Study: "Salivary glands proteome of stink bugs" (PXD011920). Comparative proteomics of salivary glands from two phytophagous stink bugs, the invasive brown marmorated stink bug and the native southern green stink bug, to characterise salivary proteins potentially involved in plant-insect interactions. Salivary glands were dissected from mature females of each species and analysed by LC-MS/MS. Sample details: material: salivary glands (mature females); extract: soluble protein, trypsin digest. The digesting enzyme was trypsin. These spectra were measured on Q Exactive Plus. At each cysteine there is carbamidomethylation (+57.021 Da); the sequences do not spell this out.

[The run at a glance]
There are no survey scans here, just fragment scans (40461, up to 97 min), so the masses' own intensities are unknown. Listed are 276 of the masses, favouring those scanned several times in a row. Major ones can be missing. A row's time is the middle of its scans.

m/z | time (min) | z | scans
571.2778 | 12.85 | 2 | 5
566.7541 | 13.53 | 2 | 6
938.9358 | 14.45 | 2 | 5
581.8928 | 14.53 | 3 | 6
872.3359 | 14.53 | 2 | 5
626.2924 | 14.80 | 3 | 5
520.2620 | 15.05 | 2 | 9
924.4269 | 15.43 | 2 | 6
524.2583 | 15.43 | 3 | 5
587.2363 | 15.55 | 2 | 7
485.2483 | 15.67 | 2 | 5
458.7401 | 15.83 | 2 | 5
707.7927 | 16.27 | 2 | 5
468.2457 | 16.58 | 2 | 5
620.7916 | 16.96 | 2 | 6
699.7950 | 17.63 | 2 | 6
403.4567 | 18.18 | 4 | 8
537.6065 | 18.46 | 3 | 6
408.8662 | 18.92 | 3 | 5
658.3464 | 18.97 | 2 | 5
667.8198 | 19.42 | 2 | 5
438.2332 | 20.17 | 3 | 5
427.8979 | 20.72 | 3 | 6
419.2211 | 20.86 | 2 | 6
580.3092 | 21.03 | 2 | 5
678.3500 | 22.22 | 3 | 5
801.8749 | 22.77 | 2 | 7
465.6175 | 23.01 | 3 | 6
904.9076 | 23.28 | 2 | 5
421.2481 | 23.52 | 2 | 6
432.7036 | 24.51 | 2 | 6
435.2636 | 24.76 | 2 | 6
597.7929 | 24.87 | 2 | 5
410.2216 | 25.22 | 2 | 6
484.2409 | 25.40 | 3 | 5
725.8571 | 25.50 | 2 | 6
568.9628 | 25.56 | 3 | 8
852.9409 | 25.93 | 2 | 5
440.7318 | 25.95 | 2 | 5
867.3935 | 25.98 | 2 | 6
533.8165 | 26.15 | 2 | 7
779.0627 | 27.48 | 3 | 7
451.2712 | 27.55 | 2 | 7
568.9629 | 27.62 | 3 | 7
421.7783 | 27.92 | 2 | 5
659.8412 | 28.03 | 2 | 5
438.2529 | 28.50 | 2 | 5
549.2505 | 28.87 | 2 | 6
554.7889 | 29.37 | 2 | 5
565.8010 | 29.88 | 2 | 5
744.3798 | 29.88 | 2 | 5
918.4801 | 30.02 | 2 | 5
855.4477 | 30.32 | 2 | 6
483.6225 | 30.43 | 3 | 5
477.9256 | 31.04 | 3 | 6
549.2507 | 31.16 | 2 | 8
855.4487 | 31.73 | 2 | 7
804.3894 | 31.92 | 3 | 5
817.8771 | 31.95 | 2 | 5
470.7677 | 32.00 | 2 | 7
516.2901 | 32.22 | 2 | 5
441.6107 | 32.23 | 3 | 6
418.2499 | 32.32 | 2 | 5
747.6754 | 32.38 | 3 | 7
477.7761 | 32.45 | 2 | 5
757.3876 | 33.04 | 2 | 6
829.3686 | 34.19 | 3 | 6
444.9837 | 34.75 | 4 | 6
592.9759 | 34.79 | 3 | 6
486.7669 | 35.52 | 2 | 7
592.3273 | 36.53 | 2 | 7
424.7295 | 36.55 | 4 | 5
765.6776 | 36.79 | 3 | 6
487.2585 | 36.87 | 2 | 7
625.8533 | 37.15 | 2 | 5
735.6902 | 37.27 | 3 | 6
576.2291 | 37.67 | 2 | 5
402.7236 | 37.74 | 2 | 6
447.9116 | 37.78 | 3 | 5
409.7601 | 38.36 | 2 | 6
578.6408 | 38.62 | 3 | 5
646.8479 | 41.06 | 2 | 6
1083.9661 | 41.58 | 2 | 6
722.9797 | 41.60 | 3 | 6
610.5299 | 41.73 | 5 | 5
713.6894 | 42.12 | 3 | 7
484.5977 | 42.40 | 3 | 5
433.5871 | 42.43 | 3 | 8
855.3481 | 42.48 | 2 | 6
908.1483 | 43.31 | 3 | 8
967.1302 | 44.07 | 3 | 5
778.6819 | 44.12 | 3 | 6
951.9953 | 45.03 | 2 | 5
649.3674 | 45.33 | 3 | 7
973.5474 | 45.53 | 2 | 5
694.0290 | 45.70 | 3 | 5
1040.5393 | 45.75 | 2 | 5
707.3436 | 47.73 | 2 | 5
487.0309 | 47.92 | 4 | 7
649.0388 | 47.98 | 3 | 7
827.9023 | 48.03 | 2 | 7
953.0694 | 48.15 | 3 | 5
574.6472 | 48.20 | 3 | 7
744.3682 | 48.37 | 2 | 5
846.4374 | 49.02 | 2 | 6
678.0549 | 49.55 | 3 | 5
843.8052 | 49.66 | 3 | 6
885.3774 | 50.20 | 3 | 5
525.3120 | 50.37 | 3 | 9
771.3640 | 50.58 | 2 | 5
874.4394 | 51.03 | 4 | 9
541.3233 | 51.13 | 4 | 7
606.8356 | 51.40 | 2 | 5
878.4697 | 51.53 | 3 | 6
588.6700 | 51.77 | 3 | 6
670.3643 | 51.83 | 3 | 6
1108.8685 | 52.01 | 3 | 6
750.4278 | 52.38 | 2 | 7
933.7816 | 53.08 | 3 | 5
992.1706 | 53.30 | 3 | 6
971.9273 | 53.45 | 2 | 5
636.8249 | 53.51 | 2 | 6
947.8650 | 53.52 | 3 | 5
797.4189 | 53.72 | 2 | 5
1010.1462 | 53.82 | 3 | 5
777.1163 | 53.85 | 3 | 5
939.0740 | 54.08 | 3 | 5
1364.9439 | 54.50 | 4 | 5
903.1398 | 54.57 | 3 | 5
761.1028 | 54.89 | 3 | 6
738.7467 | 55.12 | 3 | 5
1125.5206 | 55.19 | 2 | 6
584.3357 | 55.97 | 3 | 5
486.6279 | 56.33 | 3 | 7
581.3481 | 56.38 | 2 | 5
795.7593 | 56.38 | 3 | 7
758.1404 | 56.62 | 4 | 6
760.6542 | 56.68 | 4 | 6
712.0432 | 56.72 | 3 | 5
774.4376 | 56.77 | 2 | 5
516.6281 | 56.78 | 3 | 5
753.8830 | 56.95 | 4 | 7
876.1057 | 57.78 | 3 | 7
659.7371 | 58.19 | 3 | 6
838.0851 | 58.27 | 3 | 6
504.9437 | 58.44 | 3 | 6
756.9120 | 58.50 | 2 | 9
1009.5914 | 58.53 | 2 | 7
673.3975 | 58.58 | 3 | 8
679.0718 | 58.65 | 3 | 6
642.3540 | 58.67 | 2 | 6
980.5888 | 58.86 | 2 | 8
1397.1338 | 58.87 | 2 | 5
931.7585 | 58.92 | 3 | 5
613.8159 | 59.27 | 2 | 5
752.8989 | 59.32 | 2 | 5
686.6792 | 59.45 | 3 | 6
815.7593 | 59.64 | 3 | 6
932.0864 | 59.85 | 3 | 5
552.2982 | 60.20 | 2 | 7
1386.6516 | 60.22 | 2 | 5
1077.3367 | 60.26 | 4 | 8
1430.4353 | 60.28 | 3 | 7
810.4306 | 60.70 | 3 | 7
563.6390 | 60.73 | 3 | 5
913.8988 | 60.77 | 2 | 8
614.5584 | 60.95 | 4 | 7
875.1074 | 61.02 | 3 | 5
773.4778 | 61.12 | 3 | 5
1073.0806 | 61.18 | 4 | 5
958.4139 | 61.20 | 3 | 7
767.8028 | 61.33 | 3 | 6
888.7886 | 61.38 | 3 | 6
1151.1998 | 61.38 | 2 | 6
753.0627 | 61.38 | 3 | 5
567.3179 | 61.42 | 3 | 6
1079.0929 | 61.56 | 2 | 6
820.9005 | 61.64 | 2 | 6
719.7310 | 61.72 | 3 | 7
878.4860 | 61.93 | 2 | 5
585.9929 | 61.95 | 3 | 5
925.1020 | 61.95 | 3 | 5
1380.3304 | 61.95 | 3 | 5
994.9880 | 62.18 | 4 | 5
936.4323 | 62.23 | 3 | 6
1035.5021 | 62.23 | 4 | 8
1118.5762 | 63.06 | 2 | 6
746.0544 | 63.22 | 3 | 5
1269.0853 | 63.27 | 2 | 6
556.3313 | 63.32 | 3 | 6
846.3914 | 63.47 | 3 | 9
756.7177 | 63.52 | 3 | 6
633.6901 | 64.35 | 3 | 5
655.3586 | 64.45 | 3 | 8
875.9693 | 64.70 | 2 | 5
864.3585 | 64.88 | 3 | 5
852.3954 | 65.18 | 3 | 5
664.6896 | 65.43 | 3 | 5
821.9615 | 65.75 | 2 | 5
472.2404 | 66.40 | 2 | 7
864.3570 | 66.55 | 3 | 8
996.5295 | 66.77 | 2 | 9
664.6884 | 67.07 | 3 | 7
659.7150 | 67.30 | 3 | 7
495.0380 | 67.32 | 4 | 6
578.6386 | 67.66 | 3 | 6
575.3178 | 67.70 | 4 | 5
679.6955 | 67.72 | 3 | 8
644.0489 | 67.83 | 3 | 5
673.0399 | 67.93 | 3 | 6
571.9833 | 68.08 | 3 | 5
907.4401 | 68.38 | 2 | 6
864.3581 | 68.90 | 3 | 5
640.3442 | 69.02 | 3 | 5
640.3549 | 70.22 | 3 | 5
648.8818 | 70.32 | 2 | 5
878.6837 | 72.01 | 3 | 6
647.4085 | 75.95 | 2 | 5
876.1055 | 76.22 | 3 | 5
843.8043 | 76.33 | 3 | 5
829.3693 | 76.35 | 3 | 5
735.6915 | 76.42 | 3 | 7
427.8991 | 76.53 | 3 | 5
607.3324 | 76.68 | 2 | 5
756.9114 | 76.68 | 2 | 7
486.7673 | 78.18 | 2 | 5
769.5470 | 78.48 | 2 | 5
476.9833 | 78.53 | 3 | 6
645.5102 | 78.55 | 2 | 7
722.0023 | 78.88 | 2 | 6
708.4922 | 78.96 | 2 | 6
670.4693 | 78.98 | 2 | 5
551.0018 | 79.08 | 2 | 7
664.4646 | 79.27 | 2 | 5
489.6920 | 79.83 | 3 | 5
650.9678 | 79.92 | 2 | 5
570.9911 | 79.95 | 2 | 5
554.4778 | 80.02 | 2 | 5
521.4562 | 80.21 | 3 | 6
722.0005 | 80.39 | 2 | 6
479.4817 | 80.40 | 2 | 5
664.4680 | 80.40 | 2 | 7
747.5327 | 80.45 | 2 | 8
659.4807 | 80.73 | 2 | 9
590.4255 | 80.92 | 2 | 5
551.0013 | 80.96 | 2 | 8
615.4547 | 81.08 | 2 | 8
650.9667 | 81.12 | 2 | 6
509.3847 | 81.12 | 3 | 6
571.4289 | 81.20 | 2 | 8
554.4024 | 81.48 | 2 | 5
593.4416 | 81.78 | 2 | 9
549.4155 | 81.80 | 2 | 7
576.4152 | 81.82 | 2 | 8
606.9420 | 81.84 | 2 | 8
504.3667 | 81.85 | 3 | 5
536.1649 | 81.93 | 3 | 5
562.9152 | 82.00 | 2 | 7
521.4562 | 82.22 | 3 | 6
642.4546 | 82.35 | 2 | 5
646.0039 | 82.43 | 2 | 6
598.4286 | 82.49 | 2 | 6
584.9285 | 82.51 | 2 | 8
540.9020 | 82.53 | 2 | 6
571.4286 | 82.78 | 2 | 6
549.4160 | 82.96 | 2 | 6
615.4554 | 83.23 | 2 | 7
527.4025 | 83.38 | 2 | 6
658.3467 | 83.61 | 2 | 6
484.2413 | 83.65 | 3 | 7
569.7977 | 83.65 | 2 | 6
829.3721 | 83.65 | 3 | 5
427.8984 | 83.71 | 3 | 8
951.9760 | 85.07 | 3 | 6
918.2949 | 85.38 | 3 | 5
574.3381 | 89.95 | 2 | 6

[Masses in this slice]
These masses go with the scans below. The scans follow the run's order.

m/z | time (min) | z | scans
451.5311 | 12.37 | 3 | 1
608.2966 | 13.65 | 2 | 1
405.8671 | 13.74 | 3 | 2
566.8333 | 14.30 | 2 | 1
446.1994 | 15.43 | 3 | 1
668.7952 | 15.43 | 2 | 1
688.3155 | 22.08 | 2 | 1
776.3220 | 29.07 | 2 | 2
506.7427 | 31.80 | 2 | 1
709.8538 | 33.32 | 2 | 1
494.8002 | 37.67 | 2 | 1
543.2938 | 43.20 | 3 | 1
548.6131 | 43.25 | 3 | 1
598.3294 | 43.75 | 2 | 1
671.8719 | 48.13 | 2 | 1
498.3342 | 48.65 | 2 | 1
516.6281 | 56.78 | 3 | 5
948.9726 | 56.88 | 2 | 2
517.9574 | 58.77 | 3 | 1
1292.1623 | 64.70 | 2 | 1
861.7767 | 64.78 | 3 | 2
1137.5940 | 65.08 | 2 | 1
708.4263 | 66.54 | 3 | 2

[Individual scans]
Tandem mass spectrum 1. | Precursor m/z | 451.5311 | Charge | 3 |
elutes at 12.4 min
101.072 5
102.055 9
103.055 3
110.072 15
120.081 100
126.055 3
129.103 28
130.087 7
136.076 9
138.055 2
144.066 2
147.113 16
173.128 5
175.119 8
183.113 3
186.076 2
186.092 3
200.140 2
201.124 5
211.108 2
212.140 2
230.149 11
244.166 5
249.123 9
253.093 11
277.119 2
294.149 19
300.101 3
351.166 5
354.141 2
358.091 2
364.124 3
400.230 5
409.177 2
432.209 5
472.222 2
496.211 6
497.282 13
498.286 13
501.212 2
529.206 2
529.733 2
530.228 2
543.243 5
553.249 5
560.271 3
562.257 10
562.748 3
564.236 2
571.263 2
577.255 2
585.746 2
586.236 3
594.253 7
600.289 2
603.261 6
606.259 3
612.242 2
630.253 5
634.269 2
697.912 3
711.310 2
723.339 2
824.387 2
Assigned peaks: nothing assigned
Assignment: no reliable match

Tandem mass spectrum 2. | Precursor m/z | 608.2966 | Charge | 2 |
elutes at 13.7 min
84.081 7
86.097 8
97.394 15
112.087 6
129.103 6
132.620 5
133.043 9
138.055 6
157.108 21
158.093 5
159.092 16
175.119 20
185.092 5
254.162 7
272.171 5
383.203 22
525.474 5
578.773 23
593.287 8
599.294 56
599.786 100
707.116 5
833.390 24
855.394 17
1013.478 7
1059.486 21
Assigned peaks: y1+ (175.119); y8+ (833.390); y10+ (1059.486); b2+ (254.162); b3+ (383.203); b9+ (855.394); y1-H2O+ (157.108); y1-NH3+ (158.093); precursor-H2O++ (599.294); precursor-NH3++ (599.786); internal PS (185.092); Imm-R-NH3 (112.087); Imm-W (159.092)
Assignment: RPEPSSGGSWR
How sure: very high, 99%

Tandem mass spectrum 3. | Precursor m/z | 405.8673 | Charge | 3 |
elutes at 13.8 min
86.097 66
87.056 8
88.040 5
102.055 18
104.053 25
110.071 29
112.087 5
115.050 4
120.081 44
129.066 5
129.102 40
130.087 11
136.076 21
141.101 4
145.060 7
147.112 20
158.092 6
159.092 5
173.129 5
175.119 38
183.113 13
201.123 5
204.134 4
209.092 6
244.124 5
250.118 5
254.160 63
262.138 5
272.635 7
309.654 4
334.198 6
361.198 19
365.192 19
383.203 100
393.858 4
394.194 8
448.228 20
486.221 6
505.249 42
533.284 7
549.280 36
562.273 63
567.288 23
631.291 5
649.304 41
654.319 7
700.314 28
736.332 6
Same neutral mass as scan 2, at another charge and at about the same time. Recurring here: that scan's b2+, b3+ and y1+.
Assigned peaks: y1+ (175.119); y2+ (361.198); y3+ (448.228); y4+ (505.249); y5+ (562.273); y6+ (649.304); y7+ (736.332); b2+ (254.160); b3+ (383.203); b5+ (567.288); b6+ (654.319); y1-NH3+ (158.092); y4-H2O++ (244.124); y5-H2O++ (272.635); y6-H2O+ (631.291); b3-H2O+ (365.192); b5-H2O+ (549.280); internal GG-CO (87.056); internal GG (115.050); internal SG (145.060); Imm-E (102.055); Imm-R-NH3 (112.087); Imm-W (159.092)
Assignment: RPEPSSGGSWR
How sure: very high, 99%

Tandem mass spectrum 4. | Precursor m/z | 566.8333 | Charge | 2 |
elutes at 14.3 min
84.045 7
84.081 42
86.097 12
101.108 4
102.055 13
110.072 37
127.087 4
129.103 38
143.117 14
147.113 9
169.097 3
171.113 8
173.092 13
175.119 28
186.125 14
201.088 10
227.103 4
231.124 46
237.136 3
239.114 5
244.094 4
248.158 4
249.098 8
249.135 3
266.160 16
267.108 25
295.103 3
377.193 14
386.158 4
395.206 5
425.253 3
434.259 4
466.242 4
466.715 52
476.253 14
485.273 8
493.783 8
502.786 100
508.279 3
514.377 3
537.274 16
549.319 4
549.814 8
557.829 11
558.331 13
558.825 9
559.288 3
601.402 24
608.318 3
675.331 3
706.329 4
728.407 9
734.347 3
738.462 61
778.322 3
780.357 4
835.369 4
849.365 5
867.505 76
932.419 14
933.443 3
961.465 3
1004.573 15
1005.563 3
Assigned peaks: y1+ (175.119); y4+ (514.377); y5+ (601.402); y6+ (738.462); y7+ (867.505); y7++ (434.259); y8+ (1004.573); y8++ (502.786); b2+ (266.160); b3+ (395.206); y7-H2O++ (425.253); y8-H2O++ (493.783); b2-NH3+ (249.135); b3-H2O+ (377.193); a1+ (101.108); precursor-H2O++ (557.829); internal HE-CO (239.114); internal HE-H2O (249.098); internal HE (267.108); Imm-E-H2O (84.045); Imm-K-NH3 (84.081); Imm-L/I (86.097); Imm-E (102.055); Imm-H (110.072); precursor-H2O++ 13C (558.331)
Assignment: KHEHSLLLR
How sure: very high, 99%

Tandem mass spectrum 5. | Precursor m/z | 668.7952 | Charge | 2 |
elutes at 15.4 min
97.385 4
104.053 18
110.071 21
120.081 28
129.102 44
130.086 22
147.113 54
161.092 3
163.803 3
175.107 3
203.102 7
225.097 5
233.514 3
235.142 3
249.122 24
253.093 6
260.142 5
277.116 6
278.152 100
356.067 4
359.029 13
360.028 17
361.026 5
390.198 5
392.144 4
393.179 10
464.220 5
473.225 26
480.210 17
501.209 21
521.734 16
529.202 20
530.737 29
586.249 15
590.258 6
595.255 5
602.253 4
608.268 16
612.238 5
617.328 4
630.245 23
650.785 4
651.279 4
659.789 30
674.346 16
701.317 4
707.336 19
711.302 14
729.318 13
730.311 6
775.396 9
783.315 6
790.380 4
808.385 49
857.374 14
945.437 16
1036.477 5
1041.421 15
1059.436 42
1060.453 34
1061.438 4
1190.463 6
Assigned peaks: nothing assigned
Assignment: none found

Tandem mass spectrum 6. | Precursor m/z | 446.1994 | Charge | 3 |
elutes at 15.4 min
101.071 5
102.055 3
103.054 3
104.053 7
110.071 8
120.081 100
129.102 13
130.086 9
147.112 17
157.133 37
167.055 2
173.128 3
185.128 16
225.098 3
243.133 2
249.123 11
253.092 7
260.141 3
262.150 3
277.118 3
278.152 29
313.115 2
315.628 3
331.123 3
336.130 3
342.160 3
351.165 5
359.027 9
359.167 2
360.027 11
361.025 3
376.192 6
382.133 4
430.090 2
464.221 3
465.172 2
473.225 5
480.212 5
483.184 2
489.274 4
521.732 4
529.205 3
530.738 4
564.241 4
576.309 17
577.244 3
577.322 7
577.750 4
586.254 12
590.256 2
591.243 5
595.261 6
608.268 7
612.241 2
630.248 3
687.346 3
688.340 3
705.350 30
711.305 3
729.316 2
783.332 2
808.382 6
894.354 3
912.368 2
Assigned peaks: nothing assigned
Assignment: unidentified

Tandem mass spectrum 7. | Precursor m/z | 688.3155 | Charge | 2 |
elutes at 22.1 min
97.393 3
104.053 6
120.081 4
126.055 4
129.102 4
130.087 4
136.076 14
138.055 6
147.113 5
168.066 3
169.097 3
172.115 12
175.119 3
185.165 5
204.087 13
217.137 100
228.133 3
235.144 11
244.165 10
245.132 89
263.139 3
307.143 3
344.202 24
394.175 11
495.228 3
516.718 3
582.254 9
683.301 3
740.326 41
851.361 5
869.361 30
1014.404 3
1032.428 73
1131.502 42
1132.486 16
Assigned peaks: y1+ (147.113); y2+ (307.143); y3+ (394.175); y4+ (495.228); y5+ (582.254); y6+ (683.301); y7+ (740.326); y8+ (869.361); y9+ (1032.428); y9++ (516.718); y10+ (1131.502); b2+ (245.132); b3+ (344.202); y1-H2O+ (129.102); y1-NH3+ (130.087); y8-H2O+ (851.361); a2+ (217.137); internal VY-CO (235.144); internal VY (263.139); Imm-M (104.053); Imm-Y (136.076)
Assignment: MLVYEGTSTSCK
How sure: very high, 99%

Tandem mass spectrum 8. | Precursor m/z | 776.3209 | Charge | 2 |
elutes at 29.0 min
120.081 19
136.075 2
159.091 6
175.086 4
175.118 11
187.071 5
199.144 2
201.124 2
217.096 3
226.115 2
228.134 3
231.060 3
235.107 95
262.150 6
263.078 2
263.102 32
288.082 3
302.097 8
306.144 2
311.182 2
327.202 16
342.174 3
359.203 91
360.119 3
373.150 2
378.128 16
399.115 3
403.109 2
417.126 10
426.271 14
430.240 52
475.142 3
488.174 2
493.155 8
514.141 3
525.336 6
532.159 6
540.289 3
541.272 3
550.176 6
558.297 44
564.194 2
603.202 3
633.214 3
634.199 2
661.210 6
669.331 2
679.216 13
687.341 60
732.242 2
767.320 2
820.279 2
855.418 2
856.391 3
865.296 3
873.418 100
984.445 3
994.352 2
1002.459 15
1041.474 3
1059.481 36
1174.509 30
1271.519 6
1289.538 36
Assigned peaks: y1+ (175.118); y2+ (262.150); y3+ (359.203); y4+ (430.240); y5+ (558.297); y6+ (687.341); y7+ (873.418); y8+ (1002.459); y9+ (1059.481); y10+ (1174.509); y11+ (1289.538); b2+ (263.102); b3+ (378.128); b4+ (493.155); b5+ (550.176); b6+ (679.216); b7+ (865.296); y3-NH3+ (342.174); y5-H2O+ (540.289); y5-NH3+ (541.272); y6-H2O+ (669.331); y7-NH3+ (856.391); y8-H2O+ (984.445); y9-H2O+ (1041.474); y11-H2O+ (1271.519); b3-H2O+ (360.119); b4-H2O+ (475.142); b6-H2O+ (661.210); a2+ (235.107); precursor-H2O++ (767.320); internal GE (187.071); internal DD (231.060); internal DDG (288.082); internal DGE (302.097); internal GEW (373.150); internal DDGE (417.126); internal DGEW (488.174); Imm-F (120.081); Imm-W (159.091)
Assignment: DFDDGEWEQAPSR
How sure: very high, 99%

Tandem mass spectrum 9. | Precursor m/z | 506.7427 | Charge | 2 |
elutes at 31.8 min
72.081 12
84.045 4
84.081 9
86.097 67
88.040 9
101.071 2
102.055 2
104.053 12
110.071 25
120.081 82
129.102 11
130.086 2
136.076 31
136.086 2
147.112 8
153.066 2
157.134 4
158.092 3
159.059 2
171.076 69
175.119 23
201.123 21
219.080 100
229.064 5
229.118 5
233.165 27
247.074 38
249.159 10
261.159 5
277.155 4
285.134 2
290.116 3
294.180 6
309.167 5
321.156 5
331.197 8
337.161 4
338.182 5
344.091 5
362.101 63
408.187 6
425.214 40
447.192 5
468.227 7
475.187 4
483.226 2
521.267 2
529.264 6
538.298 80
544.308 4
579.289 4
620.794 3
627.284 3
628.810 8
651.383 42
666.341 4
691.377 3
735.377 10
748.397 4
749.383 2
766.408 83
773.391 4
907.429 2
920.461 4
Assigned peaks: y1+ (175.119); y2+ (338.182); y3+ (425.214); y4+ (538.298); y5+ (651.383); y6+ (766.408); b2+ (247.074); b3+ (362.101); b4+ (475.187); y1-NH3+ (158.092); y2-NH3+ (321.156); y3-NH3+ (408.187); y4-NH3+ (521.267); y6-H2O+ (748.397); y6-NH3+ (749.383); b2-H2O+ (229.064); b3-H2O+ (344.091); a1+ (88.040); a2+ (219.080); a4+ (447.192); internal IS (201.123); internal DI (229.118); Imm-L/I (86.097); Imm-M (104.053); Imm-Y (136.076)
Assignment: DMDIISYR
How sure: very high, 99%

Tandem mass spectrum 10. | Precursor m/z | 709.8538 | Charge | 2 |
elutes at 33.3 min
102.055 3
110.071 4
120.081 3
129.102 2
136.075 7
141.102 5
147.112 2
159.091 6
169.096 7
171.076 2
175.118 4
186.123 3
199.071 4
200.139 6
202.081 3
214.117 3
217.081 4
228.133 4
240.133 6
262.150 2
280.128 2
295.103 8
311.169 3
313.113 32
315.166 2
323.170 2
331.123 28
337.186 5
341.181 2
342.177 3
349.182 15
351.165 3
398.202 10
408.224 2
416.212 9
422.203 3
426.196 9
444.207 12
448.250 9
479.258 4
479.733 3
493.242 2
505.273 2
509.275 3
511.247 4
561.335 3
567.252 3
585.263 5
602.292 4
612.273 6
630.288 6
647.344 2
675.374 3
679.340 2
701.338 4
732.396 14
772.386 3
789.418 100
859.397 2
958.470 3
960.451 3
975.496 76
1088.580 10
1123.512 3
Assigned peaks: nothing assigned
Assignment: no reliable match

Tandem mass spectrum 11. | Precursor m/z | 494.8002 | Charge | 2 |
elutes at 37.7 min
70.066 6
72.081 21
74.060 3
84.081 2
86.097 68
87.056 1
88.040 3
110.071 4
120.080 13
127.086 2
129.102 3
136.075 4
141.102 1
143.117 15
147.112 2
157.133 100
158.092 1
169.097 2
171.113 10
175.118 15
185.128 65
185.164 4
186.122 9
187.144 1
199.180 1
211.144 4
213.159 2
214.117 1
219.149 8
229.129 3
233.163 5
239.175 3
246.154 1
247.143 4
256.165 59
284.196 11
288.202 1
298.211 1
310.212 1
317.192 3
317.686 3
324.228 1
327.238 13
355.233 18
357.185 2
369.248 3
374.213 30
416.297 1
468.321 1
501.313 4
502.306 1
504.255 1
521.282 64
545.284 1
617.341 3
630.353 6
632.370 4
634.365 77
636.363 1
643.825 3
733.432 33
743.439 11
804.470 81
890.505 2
Assigned peaks: y1+ (175.118); y2+ (246.154); y3+ (317.192); y4+ (374.213); y5+ (521.282); y6+ (634.365); y6++ (317.686); y7+ (733.432); y8+ (804.470); b2+ (185.128); b3+ (256.165); b4+ (355.233); b5+ (468.321); b8+ (743.439); y1-NH3+ (158.092); y2-NH3+ (229.129); y4-NH3+ (357.185); y5-NH3+ (504.255); y6-NH3+ (617.341); a2+ (157.133); a4+ (327.238); internal AV-CO (143.117); internal AV (171.113); internal VL-CO (185.164); internal VL (213.159); internal IAV (284.196); Imm-V (72.081); Imm-L/I (86.097); Imm-F (120.080)
Assignment: AIAVLFGAAR
How sure: very high, 99%

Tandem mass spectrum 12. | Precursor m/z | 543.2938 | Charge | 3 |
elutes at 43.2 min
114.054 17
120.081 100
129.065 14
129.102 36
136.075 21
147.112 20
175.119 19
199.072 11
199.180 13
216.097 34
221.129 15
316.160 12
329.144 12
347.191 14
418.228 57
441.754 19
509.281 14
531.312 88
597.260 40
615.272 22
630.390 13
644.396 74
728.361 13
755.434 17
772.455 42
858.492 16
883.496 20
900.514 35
Assigned peaks: y1+ (147.112); y3+ (347.191); y4+ (418.228); y5+ (531.312); y6+ (644.396); y7+ (772.455); y8+ (900.514); b1+ (114.054); b3+ (329.144); b6+ (615.272); b7+ (728.361); y1-H2O+ (129.102); y7-NH3+ (755.434); y8-H2O++ (441.754); b6-H2O+ (597.260); internal SQ (216.097)
Assignment: [+42.0106]-ASQTQGIQQLLAAEK
How sure: very high, 99%

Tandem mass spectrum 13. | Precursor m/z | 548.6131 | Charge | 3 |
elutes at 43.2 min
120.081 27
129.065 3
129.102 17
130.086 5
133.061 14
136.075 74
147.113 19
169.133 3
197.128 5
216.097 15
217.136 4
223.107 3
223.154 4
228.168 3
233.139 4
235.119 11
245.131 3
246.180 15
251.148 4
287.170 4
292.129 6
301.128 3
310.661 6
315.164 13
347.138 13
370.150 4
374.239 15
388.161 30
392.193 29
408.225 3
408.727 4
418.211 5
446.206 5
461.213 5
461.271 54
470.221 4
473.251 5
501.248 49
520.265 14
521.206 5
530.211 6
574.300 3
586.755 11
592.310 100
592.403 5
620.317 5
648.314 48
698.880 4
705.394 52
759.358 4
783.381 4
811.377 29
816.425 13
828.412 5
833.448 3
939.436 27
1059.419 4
Assigned peaks: y1+ (147.113); y2+ (246.180); y4+ (374.239); y5+ (461.271); y6+ (592.310); y7+ (705.394); y8+ (833.448); b3+ (388.161); b4+ (501.248); b5+ (648.314); b6+ (811.377); b7+ (939.436); b7++ (470.221); y1-H2O+ (129.102); y1-NH3+ (130.086); y2-H2O+ (228.168); y6-H2O+ (574.300); y8-NH3+ (816.425); y8-H2O++ (408.225); b3-H2O+ (370.150); b7-H2O++ (461.213); a2+ (223.107); a4+ (473.251); a5+ (620.317); a6+ (783.381); internal GA (129.065); internal SGA (216.097); internal IM-CO (217.136); internal HI-CO (223.154); internal IM (245.131); internal HI (251.148); internal YQ (292.129); internal YH (301.128); internal SGAV (315.164); internal MSGA (347.138); Imm-F (120.081); Imm-Y (136.075)
Assignment: SYHIFYQIMSGAVK
How sure: very high, 99%

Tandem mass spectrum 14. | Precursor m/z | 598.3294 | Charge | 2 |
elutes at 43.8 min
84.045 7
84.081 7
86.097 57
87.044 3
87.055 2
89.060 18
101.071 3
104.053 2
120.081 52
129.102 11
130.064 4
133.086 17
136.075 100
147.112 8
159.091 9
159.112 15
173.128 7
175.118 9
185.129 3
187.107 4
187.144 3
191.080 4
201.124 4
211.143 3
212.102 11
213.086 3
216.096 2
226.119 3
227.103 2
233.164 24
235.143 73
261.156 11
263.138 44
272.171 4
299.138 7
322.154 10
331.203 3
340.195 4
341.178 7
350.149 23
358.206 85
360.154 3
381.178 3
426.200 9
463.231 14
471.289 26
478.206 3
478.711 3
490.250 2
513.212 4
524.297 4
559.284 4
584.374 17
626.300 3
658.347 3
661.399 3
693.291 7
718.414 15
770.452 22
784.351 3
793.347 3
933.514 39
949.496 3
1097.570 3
Assigned peaks: y1+ (147.112); y2+ (261.156); y3+ (358.206); y4+ (471.289); y5+ (584.374); y6+ (770.452); y7+ (933.514); b2+ (263.138); b3+ (426.200); y1-H2O+ (129.102); y3-H2O+ (340.195); y3-NH3+ (341.178); a2+ (235.143); internal LP (211.143); internal PN (212.102); internal YW-CO (322.154); internal YW (350.149); internal YWL (463.231); internal YYW (513.212); Imm-K-NH3 (84.081); Imm-L/I (86.097); Imm-N (87.055); Imm-Y (136.075); Imm-W (159.091)
Assignment: VYYWLLPNK
How sure: very high, 99%

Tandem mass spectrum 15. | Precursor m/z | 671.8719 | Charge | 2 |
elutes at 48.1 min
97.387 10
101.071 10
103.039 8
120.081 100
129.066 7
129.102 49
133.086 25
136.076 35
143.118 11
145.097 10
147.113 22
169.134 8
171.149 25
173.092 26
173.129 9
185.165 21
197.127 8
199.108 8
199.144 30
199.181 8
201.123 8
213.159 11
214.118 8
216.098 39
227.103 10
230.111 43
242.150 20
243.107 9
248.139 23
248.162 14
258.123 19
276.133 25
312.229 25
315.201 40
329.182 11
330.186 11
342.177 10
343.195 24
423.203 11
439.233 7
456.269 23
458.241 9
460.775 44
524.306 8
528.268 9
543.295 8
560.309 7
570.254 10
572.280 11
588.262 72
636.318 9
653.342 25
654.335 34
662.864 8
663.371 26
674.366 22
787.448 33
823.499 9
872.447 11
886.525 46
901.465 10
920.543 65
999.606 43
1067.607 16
Assigned peaks: y1+ (147.113); y2+ (248.162); y4+ (524.306); y7+ (823.499); y8+ (920.543); y8++ (460.775); y9+ (1067.607); b2+ (276.133); b3+ (423.203); y1-H2O+ (129.102); b2-H2O+ (258.123); a1+ (101.071); a2+ (248.139); precursor-H2O++ (662.864); internal PSVIY (560.309); Imm-F (120.081); Imm-Y (136.076)
Assignment: QFFPSVIYITK
How sure: moderate, 70%
Could also be: anything else - very low, 30%

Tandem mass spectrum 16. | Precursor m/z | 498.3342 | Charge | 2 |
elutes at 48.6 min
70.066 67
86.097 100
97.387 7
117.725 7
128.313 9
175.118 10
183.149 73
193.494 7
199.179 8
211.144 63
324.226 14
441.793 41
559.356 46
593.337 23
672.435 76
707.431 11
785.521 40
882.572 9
Assigned peaks: y1+ (175.118); y5+ (559.356); y6+ (672.435); y7+ (785.521); y8+ (882.572); y8++ (441.793); b2+ (211.144); b3+ (324.226); a2+ (183.149); Imm-P (70.066); Imm-L/I (86.097)
Assignment: IPILGTILR
How sure: very high, 99%

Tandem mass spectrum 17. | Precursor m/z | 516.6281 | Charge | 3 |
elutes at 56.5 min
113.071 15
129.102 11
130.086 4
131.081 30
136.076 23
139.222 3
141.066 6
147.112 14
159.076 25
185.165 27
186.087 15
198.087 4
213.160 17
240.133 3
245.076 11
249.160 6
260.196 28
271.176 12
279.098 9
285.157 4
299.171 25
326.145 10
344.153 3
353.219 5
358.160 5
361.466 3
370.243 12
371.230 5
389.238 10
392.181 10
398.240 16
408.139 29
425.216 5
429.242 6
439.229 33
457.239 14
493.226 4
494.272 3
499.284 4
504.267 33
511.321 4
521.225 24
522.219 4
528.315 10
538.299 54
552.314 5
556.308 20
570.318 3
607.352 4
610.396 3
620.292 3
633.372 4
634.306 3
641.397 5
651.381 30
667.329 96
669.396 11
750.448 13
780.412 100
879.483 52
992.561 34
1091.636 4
Assigned peaks: y1+ (147.112); y2+ (260.196); y3+ (389.238); y4+ (504.267); y5+ (667.329); y6+ (780.412); y7+ (879.483); y8+ (992.561); y9+ (1091.636); b2+ (159.076); b5+ (344.153); b6+ (457.239); b7+ (556.308); b8+ (669.396); y1-H2O+ (129.102); y1-NH3+ (130.086); y3-H2O+ (371.230); b2-H2O+ (141.066); b3-H2O+ (198.087); b5-H2O+ (326.145); b6-H2O+ (439.229); b7-H2O+ (538.299); b8-H2O+ (651.381); b9-H2O+ (750.448); a2+ (131.081); a6+ (429.242); a7+ (528.315); a8+ (641.397); internal LV-CO (185.165); internal GGA (186.087); internal LV (213.160); internal DE (245.076); internal YD (279.098); internal GGAL (299.171); internal DEI (358.160); internal LYD (392.181); internal YDE (408.139); internal LYDE (521.225); Imm-Y (136.076)
Assignment: GTGGALVLVLYDEIK
How sure: very high, 99%

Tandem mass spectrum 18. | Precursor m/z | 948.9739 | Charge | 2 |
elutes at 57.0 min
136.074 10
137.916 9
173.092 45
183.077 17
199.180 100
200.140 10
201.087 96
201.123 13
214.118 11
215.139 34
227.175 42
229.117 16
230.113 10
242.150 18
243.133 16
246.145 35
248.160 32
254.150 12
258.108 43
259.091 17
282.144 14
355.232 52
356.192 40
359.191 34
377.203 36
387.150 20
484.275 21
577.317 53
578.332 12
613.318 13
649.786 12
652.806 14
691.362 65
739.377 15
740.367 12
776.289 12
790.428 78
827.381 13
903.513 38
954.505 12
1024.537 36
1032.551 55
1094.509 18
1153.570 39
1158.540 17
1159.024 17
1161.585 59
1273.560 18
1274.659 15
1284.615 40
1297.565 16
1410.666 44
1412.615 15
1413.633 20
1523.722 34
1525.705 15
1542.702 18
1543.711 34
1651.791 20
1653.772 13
Assigned peaks: y2+ (246.145); y6+ (739.377); y9+ (1024.537); y10+ (1153.570); y11+ (1284.615); y13+ (1542.702); b2+ (227.175); b3+ (355.232); b4+ (484.275); b5+ (613.318); b12+ (1410.666); b13+ (1523.722); b14+ (1651.791); y2-NH3+ (229.117); y3-H2O+ (356.192); y14-NH3++ (827.381); a2+ (199.180); internal QEE (387.150); y13+ 13C (1543.711)
Assignment: LLQEEMEATLHDIQNI
How sure: very high, 99%

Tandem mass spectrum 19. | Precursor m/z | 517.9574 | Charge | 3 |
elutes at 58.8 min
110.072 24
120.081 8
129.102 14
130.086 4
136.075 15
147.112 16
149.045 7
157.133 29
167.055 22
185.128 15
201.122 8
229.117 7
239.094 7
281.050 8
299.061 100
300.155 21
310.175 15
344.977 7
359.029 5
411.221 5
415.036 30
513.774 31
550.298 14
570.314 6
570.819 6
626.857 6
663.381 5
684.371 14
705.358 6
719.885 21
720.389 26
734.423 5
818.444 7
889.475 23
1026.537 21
Assigned peaks: nothing assigned
Assignment: unassigned

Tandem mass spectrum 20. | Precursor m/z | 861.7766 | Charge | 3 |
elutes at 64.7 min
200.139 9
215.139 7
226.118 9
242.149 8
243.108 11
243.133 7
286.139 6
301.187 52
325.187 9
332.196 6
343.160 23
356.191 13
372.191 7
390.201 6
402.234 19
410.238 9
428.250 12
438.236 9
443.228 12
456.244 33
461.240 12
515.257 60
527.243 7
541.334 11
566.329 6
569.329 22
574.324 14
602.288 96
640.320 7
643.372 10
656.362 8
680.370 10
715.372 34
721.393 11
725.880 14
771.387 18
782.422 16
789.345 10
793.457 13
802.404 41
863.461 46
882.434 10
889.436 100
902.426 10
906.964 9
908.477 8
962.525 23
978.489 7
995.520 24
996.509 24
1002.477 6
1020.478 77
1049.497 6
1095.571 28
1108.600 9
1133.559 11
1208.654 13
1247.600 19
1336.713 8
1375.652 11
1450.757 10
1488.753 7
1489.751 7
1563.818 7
Assigned peaks: y7+ (802.404); y8+ (889.436); y9+ (1020.478); y10+ (1133.559); y11+ (1247.600); y12+ (1375.652); y13+ (1488.753); y16++ (906.964); b4+ (343.160); b5+ (456.244); b6+ (569.329); b7+ (656.362); b8+ (771.387); b10+ (996.509); b11+ (1095.571); b12+ (1208.654); b13+ (1336.713); b14+ (1450.757); b15+ (1563.818); y9-H2O+ (1002.477); b5-H2O+ (438.236); b10-H2O+ (978.489); a3+ (200.139); a5+ (428.250); a6+ (541.334); internal TL (215.139); internal PQ (226.118); internal LQ (242.149); internal QN (243.108); internal IGD (286.139); internal PQV (325.187); internal LQN (356.191); internal PQVLQ (566.329); internal PQVLQN (680.370); y13+ 13C (1489.751)
Assignment: GIGDIISDPQVLQNLMSTLNPSDR
How sure: very high, 99%

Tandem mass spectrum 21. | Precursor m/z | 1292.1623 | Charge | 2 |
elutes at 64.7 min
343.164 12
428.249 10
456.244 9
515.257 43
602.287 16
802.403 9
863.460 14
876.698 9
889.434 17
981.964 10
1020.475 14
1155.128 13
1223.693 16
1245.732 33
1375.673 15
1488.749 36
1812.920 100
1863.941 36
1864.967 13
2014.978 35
The same neutral mass as scan 20, at another charge and at about the same time. Shared peaks include scan 20's b4+, b5+, y7+, y8+, y9+ and y13+.
Assigned peaks: y7+ (802.403); y8+ (889.434); y9+ (1020.475); y13+ (1488.749); y16+ (1812.920); y18+ (2014.978); b4+ (343.164); b5+ (456.244); a5+ (428.249)
Assignment: GIGDIISDPQVLQNLMSTLNPSDR
How sure: high, 90%

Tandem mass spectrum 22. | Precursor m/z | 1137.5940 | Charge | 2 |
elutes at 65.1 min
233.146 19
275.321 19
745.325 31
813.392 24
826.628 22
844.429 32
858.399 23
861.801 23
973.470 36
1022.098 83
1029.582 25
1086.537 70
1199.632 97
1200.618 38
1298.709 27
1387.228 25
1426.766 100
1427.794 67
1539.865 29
Assigned peaks: y7+ (844.429); y8+ (973.470); y10+ (1199.632); y11+ (1298.709); y12+ (1426.766); y13+ (1539.865)
Assignment: FDVNTSAIQVLIENVNNLDR
How sure: high, 90%

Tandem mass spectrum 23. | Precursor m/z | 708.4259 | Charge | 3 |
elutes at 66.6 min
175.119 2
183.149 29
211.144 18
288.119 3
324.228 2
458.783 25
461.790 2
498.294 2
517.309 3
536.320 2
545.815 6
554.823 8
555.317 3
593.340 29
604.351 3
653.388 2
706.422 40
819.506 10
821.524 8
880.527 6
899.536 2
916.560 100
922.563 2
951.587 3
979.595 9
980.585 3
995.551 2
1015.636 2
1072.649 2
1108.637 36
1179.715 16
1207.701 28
Assigned peaks: y1+ (175.119); y4+ (536.320); y5+ (593.340); y6+ (706.422); y7+ (819.506); y8+ (916.560); y8++ (458.783); y9+ (1015.636); y10+ (1072.649); b4+ (498.294); b7+ (821.524); b8+ (922.563); b8++ (461.790); b10+ (1108.637); b10++ (554.823); b11+ (1207.701); b11++ (604.351); y8-NH3+ (899.536); b9-H2O++ (517.309); b10-H2O++ (545.815); a11+ (1179.715); internal PI-CO (183.149); internal PI (211.144); internal TEG (288.119); internal PIL (324.228)
Assignment: IDLRPILTEGVPILGTFLR
How sure: very high, 99%

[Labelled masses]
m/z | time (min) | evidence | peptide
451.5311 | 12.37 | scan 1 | unassigned
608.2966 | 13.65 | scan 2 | RPEPSSGGSWR
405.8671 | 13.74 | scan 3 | RPEPSSGGSWR
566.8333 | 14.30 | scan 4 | KHEHSLLLR
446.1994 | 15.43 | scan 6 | unassigned
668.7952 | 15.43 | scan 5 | unassigned
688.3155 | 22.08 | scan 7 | MLVYEGTSTSCK
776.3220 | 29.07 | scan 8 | DFDDGEWEQAPSR
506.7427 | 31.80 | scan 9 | DMDIISYR
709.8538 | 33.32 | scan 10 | unassigned
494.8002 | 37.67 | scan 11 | AIAVLFGAAR
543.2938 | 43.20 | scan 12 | [+42.0106]-ASQTQGIQQLLAAEK
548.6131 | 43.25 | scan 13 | SYHIFYQIMSGAVK
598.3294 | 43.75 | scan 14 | VYYWLLPNK
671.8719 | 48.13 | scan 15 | QFFPSVIYITK (uncertain)
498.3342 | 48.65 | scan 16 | IPILGTILR
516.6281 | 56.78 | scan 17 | GTGGALVLVLYDEIK
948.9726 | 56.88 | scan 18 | LLQEEMEATLHDIQNI
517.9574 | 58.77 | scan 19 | unassigned
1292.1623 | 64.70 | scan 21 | GIGDIISDPQVLQNLMSTLNPSDR
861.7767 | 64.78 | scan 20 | GIGDIISDPQVLQNLMSTLNPSDR
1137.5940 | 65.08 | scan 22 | FDVNTSAIQVLIENVNNLDR
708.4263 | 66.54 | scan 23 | IDLRPILTEGVPILGTFLR